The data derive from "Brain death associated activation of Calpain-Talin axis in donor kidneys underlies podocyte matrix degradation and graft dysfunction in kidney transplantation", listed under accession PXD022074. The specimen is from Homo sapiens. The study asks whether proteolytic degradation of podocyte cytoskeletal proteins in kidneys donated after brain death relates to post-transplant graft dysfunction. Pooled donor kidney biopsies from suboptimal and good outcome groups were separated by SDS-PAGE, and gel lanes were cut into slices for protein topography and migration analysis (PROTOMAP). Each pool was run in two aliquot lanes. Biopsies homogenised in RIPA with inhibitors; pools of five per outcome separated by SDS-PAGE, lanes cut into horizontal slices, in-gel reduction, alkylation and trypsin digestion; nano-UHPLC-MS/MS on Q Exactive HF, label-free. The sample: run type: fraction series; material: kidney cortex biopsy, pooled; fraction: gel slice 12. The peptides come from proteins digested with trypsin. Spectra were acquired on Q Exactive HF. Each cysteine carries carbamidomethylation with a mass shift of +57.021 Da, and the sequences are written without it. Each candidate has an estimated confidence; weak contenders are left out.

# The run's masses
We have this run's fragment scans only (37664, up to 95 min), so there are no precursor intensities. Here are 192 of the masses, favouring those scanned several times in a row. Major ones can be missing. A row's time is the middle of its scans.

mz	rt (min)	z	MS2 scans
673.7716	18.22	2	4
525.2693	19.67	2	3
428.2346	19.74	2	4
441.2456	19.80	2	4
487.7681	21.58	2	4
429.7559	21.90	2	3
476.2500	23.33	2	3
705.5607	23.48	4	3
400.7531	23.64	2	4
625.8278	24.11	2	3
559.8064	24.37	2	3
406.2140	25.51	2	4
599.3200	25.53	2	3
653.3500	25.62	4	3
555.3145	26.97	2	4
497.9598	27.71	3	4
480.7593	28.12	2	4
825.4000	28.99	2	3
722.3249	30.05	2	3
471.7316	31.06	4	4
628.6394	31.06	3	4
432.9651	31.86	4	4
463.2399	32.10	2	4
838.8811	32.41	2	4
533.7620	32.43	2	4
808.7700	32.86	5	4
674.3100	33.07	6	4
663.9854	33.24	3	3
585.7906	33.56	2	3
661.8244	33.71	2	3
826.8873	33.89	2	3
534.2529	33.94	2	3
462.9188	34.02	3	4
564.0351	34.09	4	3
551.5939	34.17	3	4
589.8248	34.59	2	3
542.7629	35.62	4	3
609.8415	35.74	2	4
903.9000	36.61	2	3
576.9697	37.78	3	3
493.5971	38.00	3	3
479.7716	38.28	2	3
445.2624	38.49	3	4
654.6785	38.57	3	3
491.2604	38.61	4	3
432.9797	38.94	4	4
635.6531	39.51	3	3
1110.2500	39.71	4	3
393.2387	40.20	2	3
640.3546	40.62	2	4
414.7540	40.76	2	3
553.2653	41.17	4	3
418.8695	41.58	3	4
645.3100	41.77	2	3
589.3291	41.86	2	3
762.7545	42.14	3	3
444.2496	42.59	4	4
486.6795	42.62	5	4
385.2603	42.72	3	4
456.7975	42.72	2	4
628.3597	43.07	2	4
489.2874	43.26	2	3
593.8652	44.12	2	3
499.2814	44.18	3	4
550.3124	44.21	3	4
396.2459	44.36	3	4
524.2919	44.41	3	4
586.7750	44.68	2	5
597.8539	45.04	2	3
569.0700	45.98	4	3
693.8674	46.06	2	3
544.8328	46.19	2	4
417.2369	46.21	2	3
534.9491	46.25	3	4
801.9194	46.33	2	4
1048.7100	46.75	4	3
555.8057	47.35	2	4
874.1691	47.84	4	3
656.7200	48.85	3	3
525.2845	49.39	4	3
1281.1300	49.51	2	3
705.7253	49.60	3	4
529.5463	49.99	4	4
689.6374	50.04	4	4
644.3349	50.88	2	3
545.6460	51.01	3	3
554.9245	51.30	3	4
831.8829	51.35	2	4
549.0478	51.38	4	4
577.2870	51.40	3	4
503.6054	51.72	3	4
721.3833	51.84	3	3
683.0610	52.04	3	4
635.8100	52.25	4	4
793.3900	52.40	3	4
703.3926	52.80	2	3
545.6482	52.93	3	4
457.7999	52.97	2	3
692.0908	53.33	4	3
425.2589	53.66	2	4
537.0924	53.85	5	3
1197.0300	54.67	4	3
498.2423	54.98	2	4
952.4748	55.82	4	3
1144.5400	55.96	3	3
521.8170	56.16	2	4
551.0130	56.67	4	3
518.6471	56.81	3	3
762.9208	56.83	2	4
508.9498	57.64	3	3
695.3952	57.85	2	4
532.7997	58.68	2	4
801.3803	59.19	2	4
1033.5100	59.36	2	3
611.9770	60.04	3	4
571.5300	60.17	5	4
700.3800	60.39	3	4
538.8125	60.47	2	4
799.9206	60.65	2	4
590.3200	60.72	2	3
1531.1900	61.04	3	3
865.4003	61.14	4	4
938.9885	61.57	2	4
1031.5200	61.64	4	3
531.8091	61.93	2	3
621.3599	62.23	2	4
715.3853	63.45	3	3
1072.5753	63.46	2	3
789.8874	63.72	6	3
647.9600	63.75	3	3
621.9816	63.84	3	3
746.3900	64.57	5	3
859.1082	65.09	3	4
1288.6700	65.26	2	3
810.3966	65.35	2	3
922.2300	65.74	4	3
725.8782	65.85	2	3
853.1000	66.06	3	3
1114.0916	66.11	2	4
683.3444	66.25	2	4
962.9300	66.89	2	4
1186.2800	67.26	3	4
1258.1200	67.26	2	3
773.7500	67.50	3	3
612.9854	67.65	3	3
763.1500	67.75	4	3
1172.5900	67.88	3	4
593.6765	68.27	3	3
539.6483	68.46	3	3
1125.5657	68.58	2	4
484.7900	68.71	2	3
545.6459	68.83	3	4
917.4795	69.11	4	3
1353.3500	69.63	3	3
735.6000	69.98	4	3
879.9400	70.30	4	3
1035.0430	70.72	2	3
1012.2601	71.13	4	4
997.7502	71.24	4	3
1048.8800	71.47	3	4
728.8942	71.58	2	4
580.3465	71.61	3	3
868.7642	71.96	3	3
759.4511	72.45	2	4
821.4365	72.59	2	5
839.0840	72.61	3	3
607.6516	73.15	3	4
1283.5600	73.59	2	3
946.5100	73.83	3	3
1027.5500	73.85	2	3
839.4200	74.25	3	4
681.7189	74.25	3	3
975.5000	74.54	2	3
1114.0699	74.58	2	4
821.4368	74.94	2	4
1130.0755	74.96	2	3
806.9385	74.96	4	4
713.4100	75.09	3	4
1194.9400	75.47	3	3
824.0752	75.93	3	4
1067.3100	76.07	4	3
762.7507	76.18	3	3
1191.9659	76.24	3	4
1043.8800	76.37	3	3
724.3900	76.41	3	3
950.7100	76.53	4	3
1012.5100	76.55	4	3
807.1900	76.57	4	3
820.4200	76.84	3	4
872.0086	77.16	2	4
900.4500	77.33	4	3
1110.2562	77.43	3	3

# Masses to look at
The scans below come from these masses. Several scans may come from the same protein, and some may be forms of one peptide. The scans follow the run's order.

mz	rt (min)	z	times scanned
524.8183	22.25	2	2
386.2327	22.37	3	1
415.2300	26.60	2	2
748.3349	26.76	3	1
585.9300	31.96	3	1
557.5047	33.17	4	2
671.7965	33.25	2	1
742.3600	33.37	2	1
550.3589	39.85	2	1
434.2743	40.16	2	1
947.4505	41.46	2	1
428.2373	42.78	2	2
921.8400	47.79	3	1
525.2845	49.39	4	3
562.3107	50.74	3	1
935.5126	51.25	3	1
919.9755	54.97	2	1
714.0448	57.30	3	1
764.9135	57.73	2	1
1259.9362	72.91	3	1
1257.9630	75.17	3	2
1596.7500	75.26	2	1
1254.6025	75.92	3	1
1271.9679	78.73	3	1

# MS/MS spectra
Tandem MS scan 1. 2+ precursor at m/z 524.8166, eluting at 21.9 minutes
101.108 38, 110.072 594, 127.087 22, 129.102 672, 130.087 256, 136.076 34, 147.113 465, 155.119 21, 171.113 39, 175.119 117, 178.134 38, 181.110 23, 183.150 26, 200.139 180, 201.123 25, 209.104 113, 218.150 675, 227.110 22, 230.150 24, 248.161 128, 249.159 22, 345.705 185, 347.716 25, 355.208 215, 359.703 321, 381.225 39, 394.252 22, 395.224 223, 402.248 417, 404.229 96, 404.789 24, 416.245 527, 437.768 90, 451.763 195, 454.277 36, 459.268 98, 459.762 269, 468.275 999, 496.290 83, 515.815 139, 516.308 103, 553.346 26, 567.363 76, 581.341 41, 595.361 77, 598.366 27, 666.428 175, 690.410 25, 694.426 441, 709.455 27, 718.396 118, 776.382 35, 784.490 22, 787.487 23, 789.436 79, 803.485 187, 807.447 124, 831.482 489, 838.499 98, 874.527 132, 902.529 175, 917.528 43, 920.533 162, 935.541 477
Peak labels: y1 147.113, y2 218.150, y3 355.208, y4 454.277, y5 553.346, y6 709.455, y7 838.499, y8 935.541, y8++ 468.275, b4 496.290, b5 595.361, b6 694.426, b6++ 347.716, b7 831.482, b7++ 416.245, b8 902.529, b8++ 451.763, y1-H2O 129.102, y1-NH3 130.087, y2-H2O 200.139, y2-NH3 201.123, y8-H2O 917.528, y8-H2O++ 459.268, y8-NH3++ 459.762, a2 183.150, a5 567.363, a6 666.428, a7 803.485, a8 874.527, p-H2O++ 515.815, p-NH3++ 516.308, int HA-CO 181.110, int HA 209.104, int PERVV 581.341, int PERVVH 718.396, immonium K 101.108, immonium H 110.072
Best candidate: IPERVVHAK - 99%
Source protein: Catalase (CAT, P04040)

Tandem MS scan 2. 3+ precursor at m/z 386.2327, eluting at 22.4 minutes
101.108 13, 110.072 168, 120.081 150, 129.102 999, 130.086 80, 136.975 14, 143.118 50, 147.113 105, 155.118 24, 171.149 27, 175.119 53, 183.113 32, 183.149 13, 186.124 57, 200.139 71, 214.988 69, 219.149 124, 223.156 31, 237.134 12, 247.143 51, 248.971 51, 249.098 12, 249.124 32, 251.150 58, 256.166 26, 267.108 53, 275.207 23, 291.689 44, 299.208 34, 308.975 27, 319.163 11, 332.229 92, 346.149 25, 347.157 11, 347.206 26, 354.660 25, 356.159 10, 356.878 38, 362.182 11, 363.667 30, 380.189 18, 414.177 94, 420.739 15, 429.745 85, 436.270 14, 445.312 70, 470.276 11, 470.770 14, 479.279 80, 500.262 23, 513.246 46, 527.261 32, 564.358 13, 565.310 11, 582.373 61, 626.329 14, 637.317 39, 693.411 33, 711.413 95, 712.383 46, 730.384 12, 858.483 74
Peak labels: y1 147.113, y2 275.207, y3 332.229, y4 445.312, y5 582.373, y5++ 291.689, y6 711.413, y7 858.483, y7++ 429.745, y8++ 479.279, b2 200.139, b3 299.208, b6 712.383, y1-H2O 129.102, y1-NH3 130.086, y6-H2O 693.411, y6-H2O++ 347.206, y7-H2O++ 420.739, y8-H2O++ 470.276, y8-NH3++ 470.770, b2-NH3 183.113, int FEH 414.177, int HIGK 436.270, int VFEH 513.246, int FEHI 527.261, immonium K 101.108, immonium H 110.072, immonium F 120.081
Best candidate: AKVFEHIGKK - 99%
Source protein: Catalase (CAT, P04040)

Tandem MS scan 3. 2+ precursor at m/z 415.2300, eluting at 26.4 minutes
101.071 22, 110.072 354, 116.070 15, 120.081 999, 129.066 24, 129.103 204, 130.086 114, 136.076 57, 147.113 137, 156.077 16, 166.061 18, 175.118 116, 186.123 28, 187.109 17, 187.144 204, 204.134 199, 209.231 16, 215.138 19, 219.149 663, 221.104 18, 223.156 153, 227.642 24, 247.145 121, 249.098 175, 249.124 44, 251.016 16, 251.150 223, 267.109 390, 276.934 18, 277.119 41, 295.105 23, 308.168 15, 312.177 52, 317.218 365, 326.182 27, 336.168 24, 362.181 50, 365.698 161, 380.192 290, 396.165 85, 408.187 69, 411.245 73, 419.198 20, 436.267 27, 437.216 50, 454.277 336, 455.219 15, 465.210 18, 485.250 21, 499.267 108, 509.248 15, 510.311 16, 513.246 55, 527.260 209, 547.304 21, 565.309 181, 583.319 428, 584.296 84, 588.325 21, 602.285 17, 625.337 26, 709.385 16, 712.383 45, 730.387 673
Peak labels: y1 147.113, y2 204.134, y3 317.218, y4 454.277, y4++ 227.642, y5 583.319, y6 730.387, y6++ 365.698, b2 247.145, b4 513.246, y1-H2O 129.103, y1-NH3 130.086, y2-H2O 186.123, y2-NH3 187.109, y4-H2O 436.267, y5-H2O 565.309, y6-H2O 712.383, a2 219.149, a4 485.250, int HI-CO 223.156, int EH-H2O 249.098, int FE-CO 249.124, int HI 251.150, int EH 267.109, int FE 277.119, int EHI-H2O 362.181, int EHI 380.192, int EHIG 437.216, int FEHI 527.260, immonium H 110.072, immonium F 120.081
Best candidate: VFEHIGK - 90%
Source protein: Catalase (CAT, P04040)

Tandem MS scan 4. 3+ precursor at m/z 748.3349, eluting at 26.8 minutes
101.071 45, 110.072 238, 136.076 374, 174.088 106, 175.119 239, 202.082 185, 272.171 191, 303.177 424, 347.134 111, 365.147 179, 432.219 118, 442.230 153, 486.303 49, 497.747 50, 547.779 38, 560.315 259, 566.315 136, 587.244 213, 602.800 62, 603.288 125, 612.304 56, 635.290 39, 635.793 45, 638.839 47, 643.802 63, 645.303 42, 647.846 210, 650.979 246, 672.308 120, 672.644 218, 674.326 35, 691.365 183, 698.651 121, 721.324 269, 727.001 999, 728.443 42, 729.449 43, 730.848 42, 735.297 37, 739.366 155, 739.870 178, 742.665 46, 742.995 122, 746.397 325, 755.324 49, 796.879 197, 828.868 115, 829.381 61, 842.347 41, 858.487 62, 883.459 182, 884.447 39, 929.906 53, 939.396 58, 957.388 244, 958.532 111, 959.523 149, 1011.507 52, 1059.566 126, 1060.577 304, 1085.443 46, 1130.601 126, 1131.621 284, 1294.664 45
Peak labels: y1 175.119, y2 303.177, y3 432.219, y4 560.315, y5 746.397, y6 883.459, y6++ 442.230, y7 1011.507, y9++ 643.802, y13++ 828.868, y16+++ 672.308, b5 587.244, b7 755.324, b9 957.388, b10 1085.443, b14++ 842.347, y7-NH3++ 497.747, y9-NH3++ 635.290, y13-CH4SO++ 796.879, b9-H2O 939.396, p-CH4SO+++ 727.001, p-NH3+++ 742.665, immonium Q 101.071, immonium H 110.072, y9-NH3++ iso1 635.793, y16+++ iso1 672.644
Best candidate: [Acetyl]-ADSRDPASDQM[Oxidation]QHWKEQR - 99%
Source protein: Catalase (CAT, P04040)

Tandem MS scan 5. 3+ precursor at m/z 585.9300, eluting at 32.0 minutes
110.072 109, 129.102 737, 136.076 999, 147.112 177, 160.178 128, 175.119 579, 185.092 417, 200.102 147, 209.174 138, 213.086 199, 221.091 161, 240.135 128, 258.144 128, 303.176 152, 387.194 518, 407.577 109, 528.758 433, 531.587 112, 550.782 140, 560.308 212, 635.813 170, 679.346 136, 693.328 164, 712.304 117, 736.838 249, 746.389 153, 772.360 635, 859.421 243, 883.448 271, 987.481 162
Compared with scan 4, this peptide measures about 487.21 Da lighter. The peaks in common include scan 4's y1, y2, y4, y5 and y6.
Peak labels: y1 175.119, y2 303.176, y4 560.308, y5 746.389, y6 883.448, y9++ 635.813, y10++ 693.328, y11++ 736.838, y12++ 772.360, b2 213.086, a2 185.092, int KE-H2O 240.135, int KE 258.144, immonium H 110.072
Best candidate: DPASDQMQHWKEQR - 90%
Source protein: Catalase (CAT, P04040)

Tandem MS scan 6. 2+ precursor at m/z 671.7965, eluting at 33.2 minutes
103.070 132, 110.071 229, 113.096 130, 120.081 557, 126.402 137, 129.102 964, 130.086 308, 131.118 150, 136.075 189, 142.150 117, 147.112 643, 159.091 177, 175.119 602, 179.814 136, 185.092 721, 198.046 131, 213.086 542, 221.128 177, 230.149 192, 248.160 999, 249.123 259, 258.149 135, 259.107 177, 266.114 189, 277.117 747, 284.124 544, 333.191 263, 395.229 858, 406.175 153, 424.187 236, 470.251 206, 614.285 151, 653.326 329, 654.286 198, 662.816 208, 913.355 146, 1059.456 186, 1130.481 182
Compared with scan 5, the neutral mass is about 413.19 Da lighter. Shared peaks include that scan's b2. Moved by the same mass: scan 5's y4 to 147.112 (y1 here), y5 to 333.191 (y2 here), y6 to 470.251 (y3 here).
Peak labels: y1 147.112, y2 333.191, y3 470.251, y8 1059.456, y10++ 614.285, b2 213.086, b3 284.124, y1-H2O 129.102, y1-NH3 130.086, b3-H2O 266.114, a2 185.092, immonium H 110.071, immonium W 159.091
Best candidate: DPASDQMQHWK - 99%
Source protein: Catalase (CAT, P04040)

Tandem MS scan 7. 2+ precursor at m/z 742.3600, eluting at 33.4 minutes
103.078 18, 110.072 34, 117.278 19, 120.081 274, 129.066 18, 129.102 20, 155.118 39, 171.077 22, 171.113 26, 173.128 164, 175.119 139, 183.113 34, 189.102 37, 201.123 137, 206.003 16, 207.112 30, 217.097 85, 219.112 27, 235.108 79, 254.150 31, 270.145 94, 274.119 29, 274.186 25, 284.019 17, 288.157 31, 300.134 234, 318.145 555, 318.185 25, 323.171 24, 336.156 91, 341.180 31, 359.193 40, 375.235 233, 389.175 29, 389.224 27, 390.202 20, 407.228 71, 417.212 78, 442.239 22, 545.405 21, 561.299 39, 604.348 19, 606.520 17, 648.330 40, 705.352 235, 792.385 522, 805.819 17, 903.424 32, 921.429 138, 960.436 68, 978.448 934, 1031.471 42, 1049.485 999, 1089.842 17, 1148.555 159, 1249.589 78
Peak labels: y1 175.119, y2 274.186, y3 375.235, y5 561.299, y6 648.330, y7 705.352, y8 792.385, y9 921.429, y10 978.448, y11 1049.485, y12 1148.555, b2 235.108, b3 336.156, y9-H2O 903.424, y10-H2O 960.436, y11-H2O 1031.471, b2-H2O 217.097, b3-H2O 318.145, b4-H2O 417.212, a2 207.112, int AG 129.066, int VA 171.113, int TV-CO 173.128, int TV-H2O 183.113, int TV 201.123, int STV-H2O 270.145, int STV 288.157, int STVA 359.193, immonium F 120.081
Best candidate: FSTVAGESGSADTVR - 90%
Source protein: Catalase (CAT, P04040)

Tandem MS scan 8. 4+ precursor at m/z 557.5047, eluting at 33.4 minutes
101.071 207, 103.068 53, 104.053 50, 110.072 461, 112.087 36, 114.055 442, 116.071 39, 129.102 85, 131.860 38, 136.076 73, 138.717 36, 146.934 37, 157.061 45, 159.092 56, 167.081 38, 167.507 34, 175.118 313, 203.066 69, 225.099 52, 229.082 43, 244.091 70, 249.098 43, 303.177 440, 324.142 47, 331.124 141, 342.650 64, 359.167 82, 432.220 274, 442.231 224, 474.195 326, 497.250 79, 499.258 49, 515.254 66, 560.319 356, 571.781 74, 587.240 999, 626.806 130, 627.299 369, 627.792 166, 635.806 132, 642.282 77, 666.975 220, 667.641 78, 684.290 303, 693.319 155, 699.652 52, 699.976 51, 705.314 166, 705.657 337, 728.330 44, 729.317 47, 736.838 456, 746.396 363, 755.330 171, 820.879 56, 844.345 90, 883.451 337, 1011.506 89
Against scan 4, this peptide measures about 15.99 Da lighter. Recurring here: scan 4's y1, y2, y3, y4, y5, y6, y6++ and y7. Shifted by that mass, divided by the ion's charge: that scan's y9++ to 635.806, y13++ to 820.879, y16+++ to 666.975.
Peak labels: y1 175.118, y2 303.177, y3 432.220, y4 560.319, y5 746.396, y6 883.451, y6++ 442.231, y7 1011.506, y8++ 571.781, y9++ 635.806, y10++ 693.319, y11++ 736.838, y13++ 820.879, y16+++ 666.975, y17+++ 705.314, b1 114.055, b2 229.082, b5 587.240, b6 684.290, b6++ 342.650, b7 755.330, b16+++ 642.282, y7-H2O++ 497.250, y9-H2O++ 626.806, y9-NH3++ 627.299, y11-NH3++ 728.330, int DS 203.066, int DQ 244.091, int SDQ 331.124, int DSR 359.167, int DSRD 474.195, immonium Q 101.071, immonium M 104.053, immonium H 110.072, immonium R-NH3 112.087, immonium W 159.092
Best candidate: [Acetyl]-ADSRDPASDQMQHWKEQR - 99%
Source protein: Catalase (CAT, P04040)

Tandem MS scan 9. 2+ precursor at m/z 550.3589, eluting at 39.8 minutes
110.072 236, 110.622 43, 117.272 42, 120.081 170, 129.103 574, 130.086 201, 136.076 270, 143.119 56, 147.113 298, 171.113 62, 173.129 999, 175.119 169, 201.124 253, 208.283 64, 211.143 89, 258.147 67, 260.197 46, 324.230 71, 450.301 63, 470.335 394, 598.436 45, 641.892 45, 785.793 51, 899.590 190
Peak labels: y1 147.113, y2 260.197, y4 470.335, y5 598.436, y8 899.590, y8++ 450.301, b2 201.124, y1-H2O 129.103, y1-NH3 130.086, a2 173.129, int PL 211.143, int PLL 324.230
Best candidate: SLSTLKPLLK - 99%
Source protein: Pyridine nucleotide-disulfide oxidoreductase domain-containing protein 2 (PYROXD2, Q8N2H3)

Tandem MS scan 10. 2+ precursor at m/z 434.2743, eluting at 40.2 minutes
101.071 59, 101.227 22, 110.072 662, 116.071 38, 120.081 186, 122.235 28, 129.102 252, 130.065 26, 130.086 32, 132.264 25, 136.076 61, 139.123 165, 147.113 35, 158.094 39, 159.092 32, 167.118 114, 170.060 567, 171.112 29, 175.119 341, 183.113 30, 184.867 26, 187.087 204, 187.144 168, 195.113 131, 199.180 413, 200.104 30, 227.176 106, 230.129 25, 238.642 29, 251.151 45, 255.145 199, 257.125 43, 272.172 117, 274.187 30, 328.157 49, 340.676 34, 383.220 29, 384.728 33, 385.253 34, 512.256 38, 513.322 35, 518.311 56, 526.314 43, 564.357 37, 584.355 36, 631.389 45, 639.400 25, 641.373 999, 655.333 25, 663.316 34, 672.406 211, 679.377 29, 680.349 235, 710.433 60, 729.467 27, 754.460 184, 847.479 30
Peak labels: y1 175.119, y2 272.172, y3 385.253, y5 584.355, y6 641.373, y7 754.460, b2 227.176, y1-NH3 158.094, y2-NH3 255.145, a2 199.180, int GAQ 257.125, immonium Q 101.071
Best candidate: ILGAQLPR - 99%
Source protein: Pyridine nucleotide-disulfide oxidoreductase domain-containing protein 2 (PYROXD2, Q8N2H3)

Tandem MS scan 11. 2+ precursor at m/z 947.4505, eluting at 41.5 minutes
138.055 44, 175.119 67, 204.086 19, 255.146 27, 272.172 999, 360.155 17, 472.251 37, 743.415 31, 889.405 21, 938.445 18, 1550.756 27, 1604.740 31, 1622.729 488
Peak labels: y1 175.119, y2 272.172, y6 743.415, b16 1622.729, y2-NH3 255.146, b3-H2O 360.155, b16-H2O 1604.740, p-H2O++ 938.445, int DTVR 472.251
Best candidate: [Acetyl]-FSTVAGESGSADTVRDPR - 35%
Source protein: Catalase (CAT, P04040), if the peptide is right

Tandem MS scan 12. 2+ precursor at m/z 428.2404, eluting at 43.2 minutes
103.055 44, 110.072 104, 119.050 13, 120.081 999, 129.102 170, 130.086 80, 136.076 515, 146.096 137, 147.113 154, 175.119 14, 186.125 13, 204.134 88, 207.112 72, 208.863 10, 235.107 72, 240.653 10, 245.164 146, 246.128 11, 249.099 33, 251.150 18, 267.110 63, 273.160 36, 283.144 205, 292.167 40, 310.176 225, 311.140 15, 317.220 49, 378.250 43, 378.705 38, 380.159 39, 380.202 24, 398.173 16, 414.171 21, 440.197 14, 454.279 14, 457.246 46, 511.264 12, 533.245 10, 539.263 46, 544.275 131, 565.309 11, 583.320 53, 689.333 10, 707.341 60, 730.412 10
Relative to scan 3, the neutral mass is about 26.02 Da heavier. Shared peaks include that scan's y1, y2, y3, y4 and y5. Moved by the same mass: scan 3's b2 to 273.160, b4 to 539.263.
Peak labels: y1 147.113, y2 204.134, y3 317.220, y4 454.279, y5 583.320, y5++ 292.167, b2 273.160, b4 539.263, y1-H2O 129.102, y1-NH3 130.086, y2-H2O 186.125, y5-H2O 565.309, a2 245.164, a4 511.264, int EH-H2O 249.099, int HI 251.150, int EH 267.110, immonium H 110.072, immonium F 120.081
Best candidate: [Delta:H(2)C(2)]-VFEHIGK - 80%
Source protein: Catalase (CAT, P04040), if the peptide is right

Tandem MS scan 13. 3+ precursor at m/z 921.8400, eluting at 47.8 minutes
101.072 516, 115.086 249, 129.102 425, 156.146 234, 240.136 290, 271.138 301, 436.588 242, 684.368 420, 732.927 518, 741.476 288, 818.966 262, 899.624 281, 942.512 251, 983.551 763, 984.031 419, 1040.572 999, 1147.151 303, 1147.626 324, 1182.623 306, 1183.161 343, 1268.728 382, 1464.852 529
Peak labels: y7 741.476, y12 1268.728, y14 1464.852, y14++ 732.927, y16++ 818.966, y20++ 984.031, y21++ 1040.572, y23++ 1147.626, y24++ 1183.161, b3 271.138, b7 684.368, a2 115.086, immonium Q 101.072
Best candidate: AAQKADVLTTGAGN[Deamidated]PVGDKLNVITVGPR - 90%
Source protein: Catalase (CAT, P04040)

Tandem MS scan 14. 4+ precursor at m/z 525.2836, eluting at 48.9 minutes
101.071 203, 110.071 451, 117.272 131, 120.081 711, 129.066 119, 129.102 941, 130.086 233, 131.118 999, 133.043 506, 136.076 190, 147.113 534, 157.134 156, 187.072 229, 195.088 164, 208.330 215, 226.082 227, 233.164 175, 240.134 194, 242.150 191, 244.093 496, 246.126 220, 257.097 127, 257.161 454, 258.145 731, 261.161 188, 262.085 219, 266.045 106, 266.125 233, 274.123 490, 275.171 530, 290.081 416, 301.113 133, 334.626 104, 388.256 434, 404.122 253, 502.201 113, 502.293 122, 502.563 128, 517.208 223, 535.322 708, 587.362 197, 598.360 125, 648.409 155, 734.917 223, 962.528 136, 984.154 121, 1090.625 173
Peak labels: y1 147.113, y2 275.171, y3 388.256, y4 535.322, y5 648.409, y8 962.528, y9 1090.625, y13++ 734.917, b2 274.123, b4 517.208, y1-H2O 129.102, y1-NH3 130.086, y2-H2O 257.161, y2-NH3 258.145, a2 246.126, int AG 129.066, int DA 187.072, int GH 195.088, int EN-H2O 226.082, int IF-CO 233.164, int QI 242.150, int EN 244.093, int IF 261.161, int CE-CO 262.085, int AGH 266.125, int CE 290.081, int CEN 404.122, immonium Q 101.071, immonium H 110.071, immonium F 120.081, immonium C(cam) 133.043
Best candidate: LCENIAGHLKDAQIFIQK - 50%; LCENIAGHLKDAQLFIQK - 50%
I/L variants: identical fragment masses.
Source protein: Catalase (CAT, P04040)

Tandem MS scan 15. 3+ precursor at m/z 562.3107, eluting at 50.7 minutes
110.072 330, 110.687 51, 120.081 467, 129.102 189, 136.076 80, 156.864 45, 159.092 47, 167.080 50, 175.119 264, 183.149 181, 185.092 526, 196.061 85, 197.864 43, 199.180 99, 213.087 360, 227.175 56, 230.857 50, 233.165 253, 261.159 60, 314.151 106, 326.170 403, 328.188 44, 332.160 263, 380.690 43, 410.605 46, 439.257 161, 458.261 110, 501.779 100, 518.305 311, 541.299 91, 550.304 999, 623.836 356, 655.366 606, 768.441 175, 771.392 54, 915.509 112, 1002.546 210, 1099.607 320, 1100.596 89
Peak labels: y1 175.119, y4 518.305, y5 655.366, y5++ 328.188, y6 768.441, y7 915.509, y7++ 458.261, y8 1002.546, y8++ 501.779, y9 1099.607, y9++ 550.304, y10++ 623.836, b2 213.087, b3 326.170, b4 439.257, y9-H2O++ 541.299, a2 185.092, int IL-CO 199.180, int IL 227.175, int LF-CO 233.165, int LF 261.159, int FPS-H2O 314.151, int FPS 332.160, immonium H 110.072, immonium F 120.081
Best candidate: DPILFPSFIHSQKR - 99%
Source protein: Catalase (CAT, P04040)

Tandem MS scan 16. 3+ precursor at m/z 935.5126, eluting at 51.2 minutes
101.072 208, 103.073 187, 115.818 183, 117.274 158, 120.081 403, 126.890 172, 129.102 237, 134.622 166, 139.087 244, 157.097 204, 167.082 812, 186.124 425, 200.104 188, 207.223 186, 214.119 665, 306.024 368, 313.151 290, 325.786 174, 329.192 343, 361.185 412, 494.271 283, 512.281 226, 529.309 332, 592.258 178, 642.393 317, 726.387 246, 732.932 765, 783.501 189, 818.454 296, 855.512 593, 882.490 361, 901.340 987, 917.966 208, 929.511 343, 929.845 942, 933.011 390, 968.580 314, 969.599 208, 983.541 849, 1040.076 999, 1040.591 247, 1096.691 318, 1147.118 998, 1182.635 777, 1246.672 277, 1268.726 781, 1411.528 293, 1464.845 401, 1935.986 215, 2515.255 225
Against scan 13, this peptide measures about 41.02 Da heavier. The peaks in common include that scan's y12, y14 and y14++.
Peak labels: y3 329.192, y5 529.309, y6 642.393, y8 855.512, y9 968.580, y10 1096.691, y12 1268.726, y14 1464.845, y14++ 732.932, y16++ 818.454, y18++ 882.490, y19++ 933.011, y20++ 983.541, y21++ 1040.076, y23++ 1147.118, y24++ 1182.635, y25++ 1246.672, b3 313.151, b5 512.281, b7 726.387, b2-H2O 167.082, b5-H2O 494.271, a2 157.097, p-H2O+++ 929.511, p-NH3+++ 929.845, int NV-CO 186.124, int AQ 200.104, int NV 214.119, immonium Q 101.072
Best candidate: [Acetyl]-AAQKADVLTTGAGNPVGDKLNVITVGPR - 85%
Source protein: Catalase (CAT, P04040)

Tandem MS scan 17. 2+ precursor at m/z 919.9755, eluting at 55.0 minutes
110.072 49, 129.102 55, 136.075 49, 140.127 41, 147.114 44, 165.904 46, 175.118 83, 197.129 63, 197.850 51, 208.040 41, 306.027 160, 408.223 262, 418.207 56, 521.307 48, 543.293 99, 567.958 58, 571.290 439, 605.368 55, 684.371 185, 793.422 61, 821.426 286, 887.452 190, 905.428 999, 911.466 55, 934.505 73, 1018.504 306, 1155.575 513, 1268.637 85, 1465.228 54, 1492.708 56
Peak labels: y1 175.118, y7 905.428, y8 1018.504, y9 1155.575, y10 1268.637, b2 197.129, b4 408.223, b5 571.290, b6 684.371, b7 821.426, b8 934.505, y3-NH3 418.207, a5 543.293, p-NH3++ 911.466, immonium H 110.072, immonium Y 136.075
Best candidate: [Delta:H(2)C(2)]-LGPNYLHIPVNCPYR - 90%
Source protein: Catalase (CAT, P04040)

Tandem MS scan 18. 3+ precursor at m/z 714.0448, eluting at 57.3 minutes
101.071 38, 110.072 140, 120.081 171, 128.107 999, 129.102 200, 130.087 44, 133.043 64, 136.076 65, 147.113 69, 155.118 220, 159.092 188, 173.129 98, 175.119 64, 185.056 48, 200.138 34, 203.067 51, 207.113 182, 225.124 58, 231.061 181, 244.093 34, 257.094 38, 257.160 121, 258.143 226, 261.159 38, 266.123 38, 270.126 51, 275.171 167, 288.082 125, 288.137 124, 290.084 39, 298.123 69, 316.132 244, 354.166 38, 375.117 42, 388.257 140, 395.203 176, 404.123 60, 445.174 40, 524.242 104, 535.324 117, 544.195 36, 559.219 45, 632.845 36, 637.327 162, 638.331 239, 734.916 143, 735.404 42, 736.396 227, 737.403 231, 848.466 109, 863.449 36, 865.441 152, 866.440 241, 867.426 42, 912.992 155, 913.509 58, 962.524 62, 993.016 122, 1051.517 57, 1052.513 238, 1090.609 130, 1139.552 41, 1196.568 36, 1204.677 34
Peak labels: y1 147.113, y2 275.171, y3 388.257, y4 535.324, y8 962.524, y9 1090.609, y13++ 734.916, y15++ 848.466, y16++ 912.992, y17++ 993.016, b2 316.132, b3 445.174, b4 559.219, y1-H2O 129.102, y1-NH3 130.087, y2-H2O 257.160, y2-NH3 258.143, b2-H2O 298.123, a1 128.107, a2 288.137, int EN 244.093, int IF 261.159, int AGH 266.123, int CEN 404.123, immonium Q 101.071, immonium H 110.072, immonium F 120.081, immonium C(cam) 133.043
Best candidate: [Acetyl]-LCENIAGHLKDAQIFIQK - 45%; [Acetyl]-LCENIAGHLKDAQLFIQK - 45%
I/L variants: identical fragment masses.
Source protein: Catalase (CAT, P04040)

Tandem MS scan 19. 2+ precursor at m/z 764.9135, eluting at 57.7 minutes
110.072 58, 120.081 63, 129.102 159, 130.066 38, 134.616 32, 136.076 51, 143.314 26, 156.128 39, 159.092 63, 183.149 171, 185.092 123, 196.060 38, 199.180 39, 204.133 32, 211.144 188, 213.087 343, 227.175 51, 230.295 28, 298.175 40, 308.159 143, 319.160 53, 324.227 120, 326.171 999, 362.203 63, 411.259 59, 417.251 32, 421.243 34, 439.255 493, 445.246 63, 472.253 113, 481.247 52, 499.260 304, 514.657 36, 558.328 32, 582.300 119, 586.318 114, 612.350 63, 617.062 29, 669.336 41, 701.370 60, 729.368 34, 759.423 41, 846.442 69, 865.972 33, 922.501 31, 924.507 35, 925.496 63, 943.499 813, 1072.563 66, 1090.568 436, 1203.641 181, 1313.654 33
Relative to scan 15, this peptide measures about 156.10 Da lighter. Recurring here: scan 15's b2, b3 and b4. Moved by the same mass: scan 15's y4 to 362.203 (y3 here), y5 to 499.260 (y4 here), y6 to 612.350 (y5 here), y7 to 759.423 (y6 here), y8 to 846.442 (y7 here).
Peak labels: y3 362.203, y4 499.260, y5 612.350, y6 759.423, y7 846.442, y8 943.499, y8++ 472.253, y9 1090.568, y10 1203.641, b2 213.087, b3 326.171, b4 439.255, b5 586.318, y1-H2O 129.102, y4-H2O 481.247, y8-H2O 925.496, y9-H2O 1072.563, b3-H2O 308.159, b4-H2O 421.243, a2 185.092, a3 298.175, a4 411.259, a5 558.328, int PI-CO 183.149, int IL-CO 199.180, int PI 211.144, int IL 227.175, int PIL 324.227, int LFPS 445.246, int PSFIH 582.300, int PSFIHS 669.336, immonium H 110.072, immonium F 120.081
Best candidate: DPILFPSFIHSQK - 99%
Source protein: Catalase (CAT, P04040)

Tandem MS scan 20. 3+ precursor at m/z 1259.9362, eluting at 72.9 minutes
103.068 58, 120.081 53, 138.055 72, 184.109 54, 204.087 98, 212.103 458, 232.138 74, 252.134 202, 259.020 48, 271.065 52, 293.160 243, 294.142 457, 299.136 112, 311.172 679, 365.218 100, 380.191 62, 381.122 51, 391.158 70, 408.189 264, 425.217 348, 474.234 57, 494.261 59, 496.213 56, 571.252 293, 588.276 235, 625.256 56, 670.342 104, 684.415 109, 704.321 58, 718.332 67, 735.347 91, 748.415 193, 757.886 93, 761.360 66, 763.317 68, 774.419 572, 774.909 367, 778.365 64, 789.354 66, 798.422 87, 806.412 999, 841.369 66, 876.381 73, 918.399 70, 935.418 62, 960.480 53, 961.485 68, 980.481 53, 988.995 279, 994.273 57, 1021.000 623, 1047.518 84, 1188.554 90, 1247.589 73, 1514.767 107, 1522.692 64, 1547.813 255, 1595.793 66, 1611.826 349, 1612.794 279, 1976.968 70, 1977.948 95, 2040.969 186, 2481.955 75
Peak labels: y2 232.138, y6 748.415, y8 960.480, y9 1047.518, y11 1247.589, y14 1514.767, y14++ 757.886, y15 1611.826, y15++ 806.412, y19 2040.969, y19++ 1021.000, y29++ 1595.793, b2 212.103, b3 311.172, b4 425.217, b5 588.276, b6 735.347, b8 935.418, y6-CH4SO 684.415, y15-CH4SO 1547.813, y15-CH4SO++ 774.419, y19-CH4SO++ 988.995, b3-H2O 293.160, b3-NH3 294.142, b4-NH3 408.189, b5-NH3 571.252, b6-NH3 718.332, b7-NH3 789.354, b8-NH3 918.399, a2 184.109, int PPG 252.134, int PSN 299.136, int PPGI 365.218, int PVNY 474.234, int PPGIE 494.261, immonium F 120.081
Best candidate: NPVNYFAEVEQIAFDPSNMPPGIEASPDKM[Oxidation]LQGR - 90%
Source protein: Catalase (CAT, P04040)

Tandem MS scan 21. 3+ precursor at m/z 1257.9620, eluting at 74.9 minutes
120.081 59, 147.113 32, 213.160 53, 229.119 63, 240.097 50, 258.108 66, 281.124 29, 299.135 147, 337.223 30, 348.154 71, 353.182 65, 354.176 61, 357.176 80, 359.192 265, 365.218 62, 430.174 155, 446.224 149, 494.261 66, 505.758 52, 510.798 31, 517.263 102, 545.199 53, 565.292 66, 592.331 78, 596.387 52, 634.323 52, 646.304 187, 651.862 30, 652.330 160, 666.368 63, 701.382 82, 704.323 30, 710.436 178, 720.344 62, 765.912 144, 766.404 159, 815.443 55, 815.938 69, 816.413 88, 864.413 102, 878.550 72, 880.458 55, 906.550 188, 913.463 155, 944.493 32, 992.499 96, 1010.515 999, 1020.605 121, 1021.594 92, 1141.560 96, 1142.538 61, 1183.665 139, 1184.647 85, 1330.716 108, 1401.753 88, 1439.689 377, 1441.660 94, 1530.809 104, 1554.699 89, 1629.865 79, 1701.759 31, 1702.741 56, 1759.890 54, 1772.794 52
Peak labels: y1 147.113, y3 359.192, y4 446.224, y5 517.263, y6 646.304, y8 816.413, y9 913.463, y10 1010.515, y10++ 505.758, y11 1141.560, y14 1439.689, y14++ 720.344, y15 1554.699, y16 1701.759, y17 1772.794, b2 213.160, b5 596.387, b6 710.436, b8 906.550, b9 1020.605, b9++ 510.798, b10 1183.665, b10++ 592.331, b11 1330.716, b12 1401.753, b12++ 701.382, b13 1530.809, b13++ 765.912, b14 1629.865, b14++ 815.443, y10-H2O 992.499, int EV 229.119, int EQ-H2O 240.097, int EQ 258.108, int PSN-H2O 281.124, int PSN 299.135, int FAE 348.154, int VEQ 357.176, int PPGI 365.218, int PSNM 430.174, int PPGIE 494.261, immonium F 120.081, b14++ iso1 815.938
Best candidate: LVLNRNPVNYFAEVEQIAFDPSNMPPGIEASPDK - 99%
Source protein: Catalase (CAT, P04040)

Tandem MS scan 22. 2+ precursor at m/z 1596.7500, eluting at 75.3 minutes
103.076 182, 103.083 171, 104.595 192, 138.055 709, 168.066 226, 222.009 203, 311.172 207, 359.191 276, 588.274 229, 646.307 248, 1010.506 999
Against scan 21, this peptide measures about 579.38 Da lighter. Recurring here: that scan's y3, y6 and y10.
Peak labels: y3 359.191, y6 646.307, y10 1010.506, b3 311.172, b5 588.274
Best candidate: NPVNYFAEVEQIAFDPSNM[Oxidation]PPGIEASPDK - 60%
Source protein: Catalase (CAT, P04040), if the peptide is right

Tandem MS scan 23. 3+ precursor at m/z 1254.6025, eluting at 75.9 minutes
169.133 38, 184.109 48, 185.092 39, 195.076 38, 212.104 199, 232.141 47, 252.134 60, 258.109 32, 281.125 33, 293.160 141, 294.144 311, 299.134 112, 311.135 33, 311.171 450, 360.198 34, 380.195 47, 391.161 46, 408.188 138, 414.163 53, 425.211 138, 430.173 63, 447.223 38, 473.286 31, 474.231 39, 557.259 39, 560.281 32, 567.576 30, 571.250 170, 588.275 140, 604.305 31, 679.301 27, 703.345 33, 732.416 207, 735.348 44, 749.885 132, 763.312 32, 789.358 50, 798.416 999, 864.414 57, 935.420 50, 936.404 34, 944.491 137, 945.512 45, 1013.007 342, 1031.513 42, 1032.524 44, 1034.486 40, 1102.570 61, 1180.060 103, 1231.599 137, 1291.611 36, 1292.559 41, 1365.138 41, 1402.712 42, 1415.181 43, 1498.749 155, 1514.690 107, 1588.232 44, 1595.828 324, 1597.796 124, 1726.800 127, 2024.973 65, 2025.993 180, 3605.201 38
Relative to scan 20, this peptide measures about 16.00 Da lighter. The peaks in common include that scan's b2, b3, b4, b5, b6, b8 and y2. Moved by the same mass: that scan's y6 to 732.416, y8 to 944.491, y9 to 1031.513, y11 to 1231.599, y14 to 1498.749.
Peak labels: y2 232.141, y3 360.198, y4 473.286, y6 732.416, y8 944.491, y9 1031.513, y10 1102.570, y11 1231.599, y14 1498.749, y14++ 749.885, y15 1595.828, y15++ 798.416, y19 2024.973, y19++ 1013.007, b2 212.104, b3 311.171, b4 425.211, b5 588.275, b6 735.348, b8 935.420, b9 1034.486, b11 1291.611, b2-NH3 195.076, b3-H2O 293.160, b3-NH3 294.144, b4-NH3 408.188, b5-NH3 571.250, b7-NH3 789.358, a2 184.109, a5 560.281, int PS 185.092, int PPG 252.134, int EQ 258.109, int PSN-H2O 281.125, int PSN 299.134, int DPSN 414.163, int PSNM 430.173, int FAEV 447.223, int PVNY 474.231, y9 iso1 1032.524
Best candidate: NPVNYFAEVEQIAFDPSNMPPGIEASPDKMLQGR - 99%
Source protein: Catalase (CAT, P04040)

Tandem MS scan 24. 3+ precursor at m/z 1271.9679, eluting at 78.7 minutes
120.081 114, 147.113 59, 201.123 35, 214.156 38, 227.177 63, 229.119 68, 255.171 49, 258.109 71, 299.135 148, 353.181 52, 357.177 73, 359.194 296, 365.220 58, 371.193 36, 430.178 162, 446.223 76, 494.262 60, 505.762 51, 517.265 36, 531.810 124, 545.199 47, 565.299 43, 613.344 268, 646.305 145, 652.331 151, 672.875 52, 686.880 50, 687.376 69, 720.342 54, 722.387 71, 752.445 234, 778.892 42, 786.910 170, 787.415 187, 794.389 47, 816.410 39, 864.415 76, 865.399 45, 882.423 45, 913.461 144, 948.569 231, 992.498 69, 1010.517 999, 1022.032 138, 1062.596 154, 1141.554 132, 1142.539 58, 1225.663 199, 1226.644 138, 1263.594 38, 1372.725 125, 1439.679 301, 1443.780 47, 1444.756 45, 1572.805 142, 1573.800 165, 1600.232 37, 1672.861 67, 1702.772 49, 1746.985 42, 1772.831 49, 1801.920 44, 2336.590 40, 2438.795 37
Against scan 21, this peptide measures about 42.02 Da heavier. Recurring here: scan 21's y8, y9, y10, y10++, y11, y14, y14++ and y17. Shifted by that mass, divided by the ion's charge: scan 21's b2 to 255.171, b6 to 752.445, b8 to 948.569, b9++ to 531.810, b10 to 1225.663.
Peak labels: y1 147.113, y3 359.194, y4 446.223, y5 517.265, y6 646.305, y8 816.410, y9 913.461, y10 1010.517, y10++ 505.762, y11 1141.554, y14 1439.679, y14++ 720.342, y17 1772.831, b2 255.171, b6 752.445, b8 948.569, b9 1062.596, b9++ 531.810, b10 1225.663, b10++ 613.344, b11 1372.725, b11++ 686.880, b12 1443.780, b12++ 722.387, b13 1572.805, b13++ 786.910, y7-H2O++ 371.193, y10-H2O 992.498, a2 227.177, int EV-CO 201.123, int EV 229.119, int EQ 258.109, int PSN 299.135, int VEQ 357.177, int PPGI 365.220, int PSNM 430.178, int PPGIE 494.262, int PPGIEA 565.299, immonium F 120.081, b11++ iso1 687.376, b13++ iso1 787.415, b13 iso1 1573.800
Best candidate: [Acetyl]-LVLNRNPVNYFAEVEQIAFDPSNMPPGIEASPDK - 90%
Source protein: Catalase (CAT, P04040)

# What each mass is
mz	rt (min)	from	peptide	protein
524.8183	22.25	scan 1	IPERVVHAK	CAT
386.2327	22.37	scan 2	AKVFEHIGKK	CAT
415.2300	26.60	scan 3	VFEHIGK	CAT
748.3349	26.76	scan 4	[Acetyl]-ADSRDPASDQM[Oxidation]QHWKEQR	CAT
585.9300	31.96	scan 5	DPASDQMQHWKEQR	CAT
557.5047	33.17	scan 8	[Acetyl]-ADSRDPASDQMQHWKEQR	CAT
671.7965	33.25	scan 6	DPASDQMQHWK	CAT
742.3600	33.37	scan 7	FSTVAGESGSADTVR	CAT
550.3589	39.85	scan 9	SLSTLKPLLK	PYROXD2
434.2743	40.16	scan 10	ILGAQLPR	PYROXD2
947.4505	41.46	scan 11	[Acetyl]-FSTVAGESGSADTVRDPR (only a guess)	CAT, if the peptide is right
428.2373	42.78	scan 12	[Delta:H(2)C(2)]-VFEHIGK (uncertain)	CAT, if the peptide is right
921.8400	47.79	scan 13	AAQKADVLTTGAGN[Deamidated]PVGDKLNVITVGPR	CAT
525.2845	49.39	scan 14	LCENIAGHLKDAQIFIQK (I or L uncertain)	CAT
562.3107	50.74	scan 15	DPILFPSFIHSQKR	CAT
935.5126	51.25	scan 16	[Acetyl]-AAQKADVLTTGAGNPVGDKLNVITVGPR	CAT
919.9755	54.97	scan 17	[Delta:H(2)C(2)]-LGPNYLHIPVNCPYR	CAT
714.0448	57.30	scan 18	[Acetyl]-LCENIAGHLKDAQIFIQK (I or L uncertain)	CAT
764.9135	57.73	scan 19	DPILFPSFIHSQK	CAT
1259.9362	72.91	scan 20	NPVNYFAEVEQIAFDPSNMPPGIEASPDKM[Oxidation]LQGR	CAT
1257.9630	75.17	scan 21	LVLNRNPVNYFAEVEQIAFDPSNMPPGIEASPDK	CAT
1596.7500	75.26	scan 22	NPVNYFAEVEQIAFDPSNM[Oxidation]PPGIEASPDK (uncertain)	CAT, if the peptide is right
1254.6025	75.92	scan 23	NPVNYFAEVEQIAFDPSNMPPGIEASPDKMLQGR	CAT
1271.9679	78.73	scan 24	[Acetyl]-LVLNRNPVNYFAEVEQIAFDPSNMPPGIEASPDK	CAT

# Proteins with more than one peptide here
- Scans 1, 2, 3, 4, 5, 6, 7, 8, 13, 14, 15, 16, 17, 18, 19, 20, 21, 23 and 24: 14 peptides of Catalase (CAT, P04040). These scans cover residues 2-47, 69-77, 97-106, 113-127, 157-170, 316-354, 366-380 and 459-476 of its 527 residues. Scans 11, 12 and 22 may belong here too.
- Scans 9 and 10: 2 peptides of Pyridine nucleotide-disulfide oxidoreductase domain-containing protein 2 (PYROXD2, Q8N2H3). These scans cover residues 198-207 and 211-218 of its 581 residues.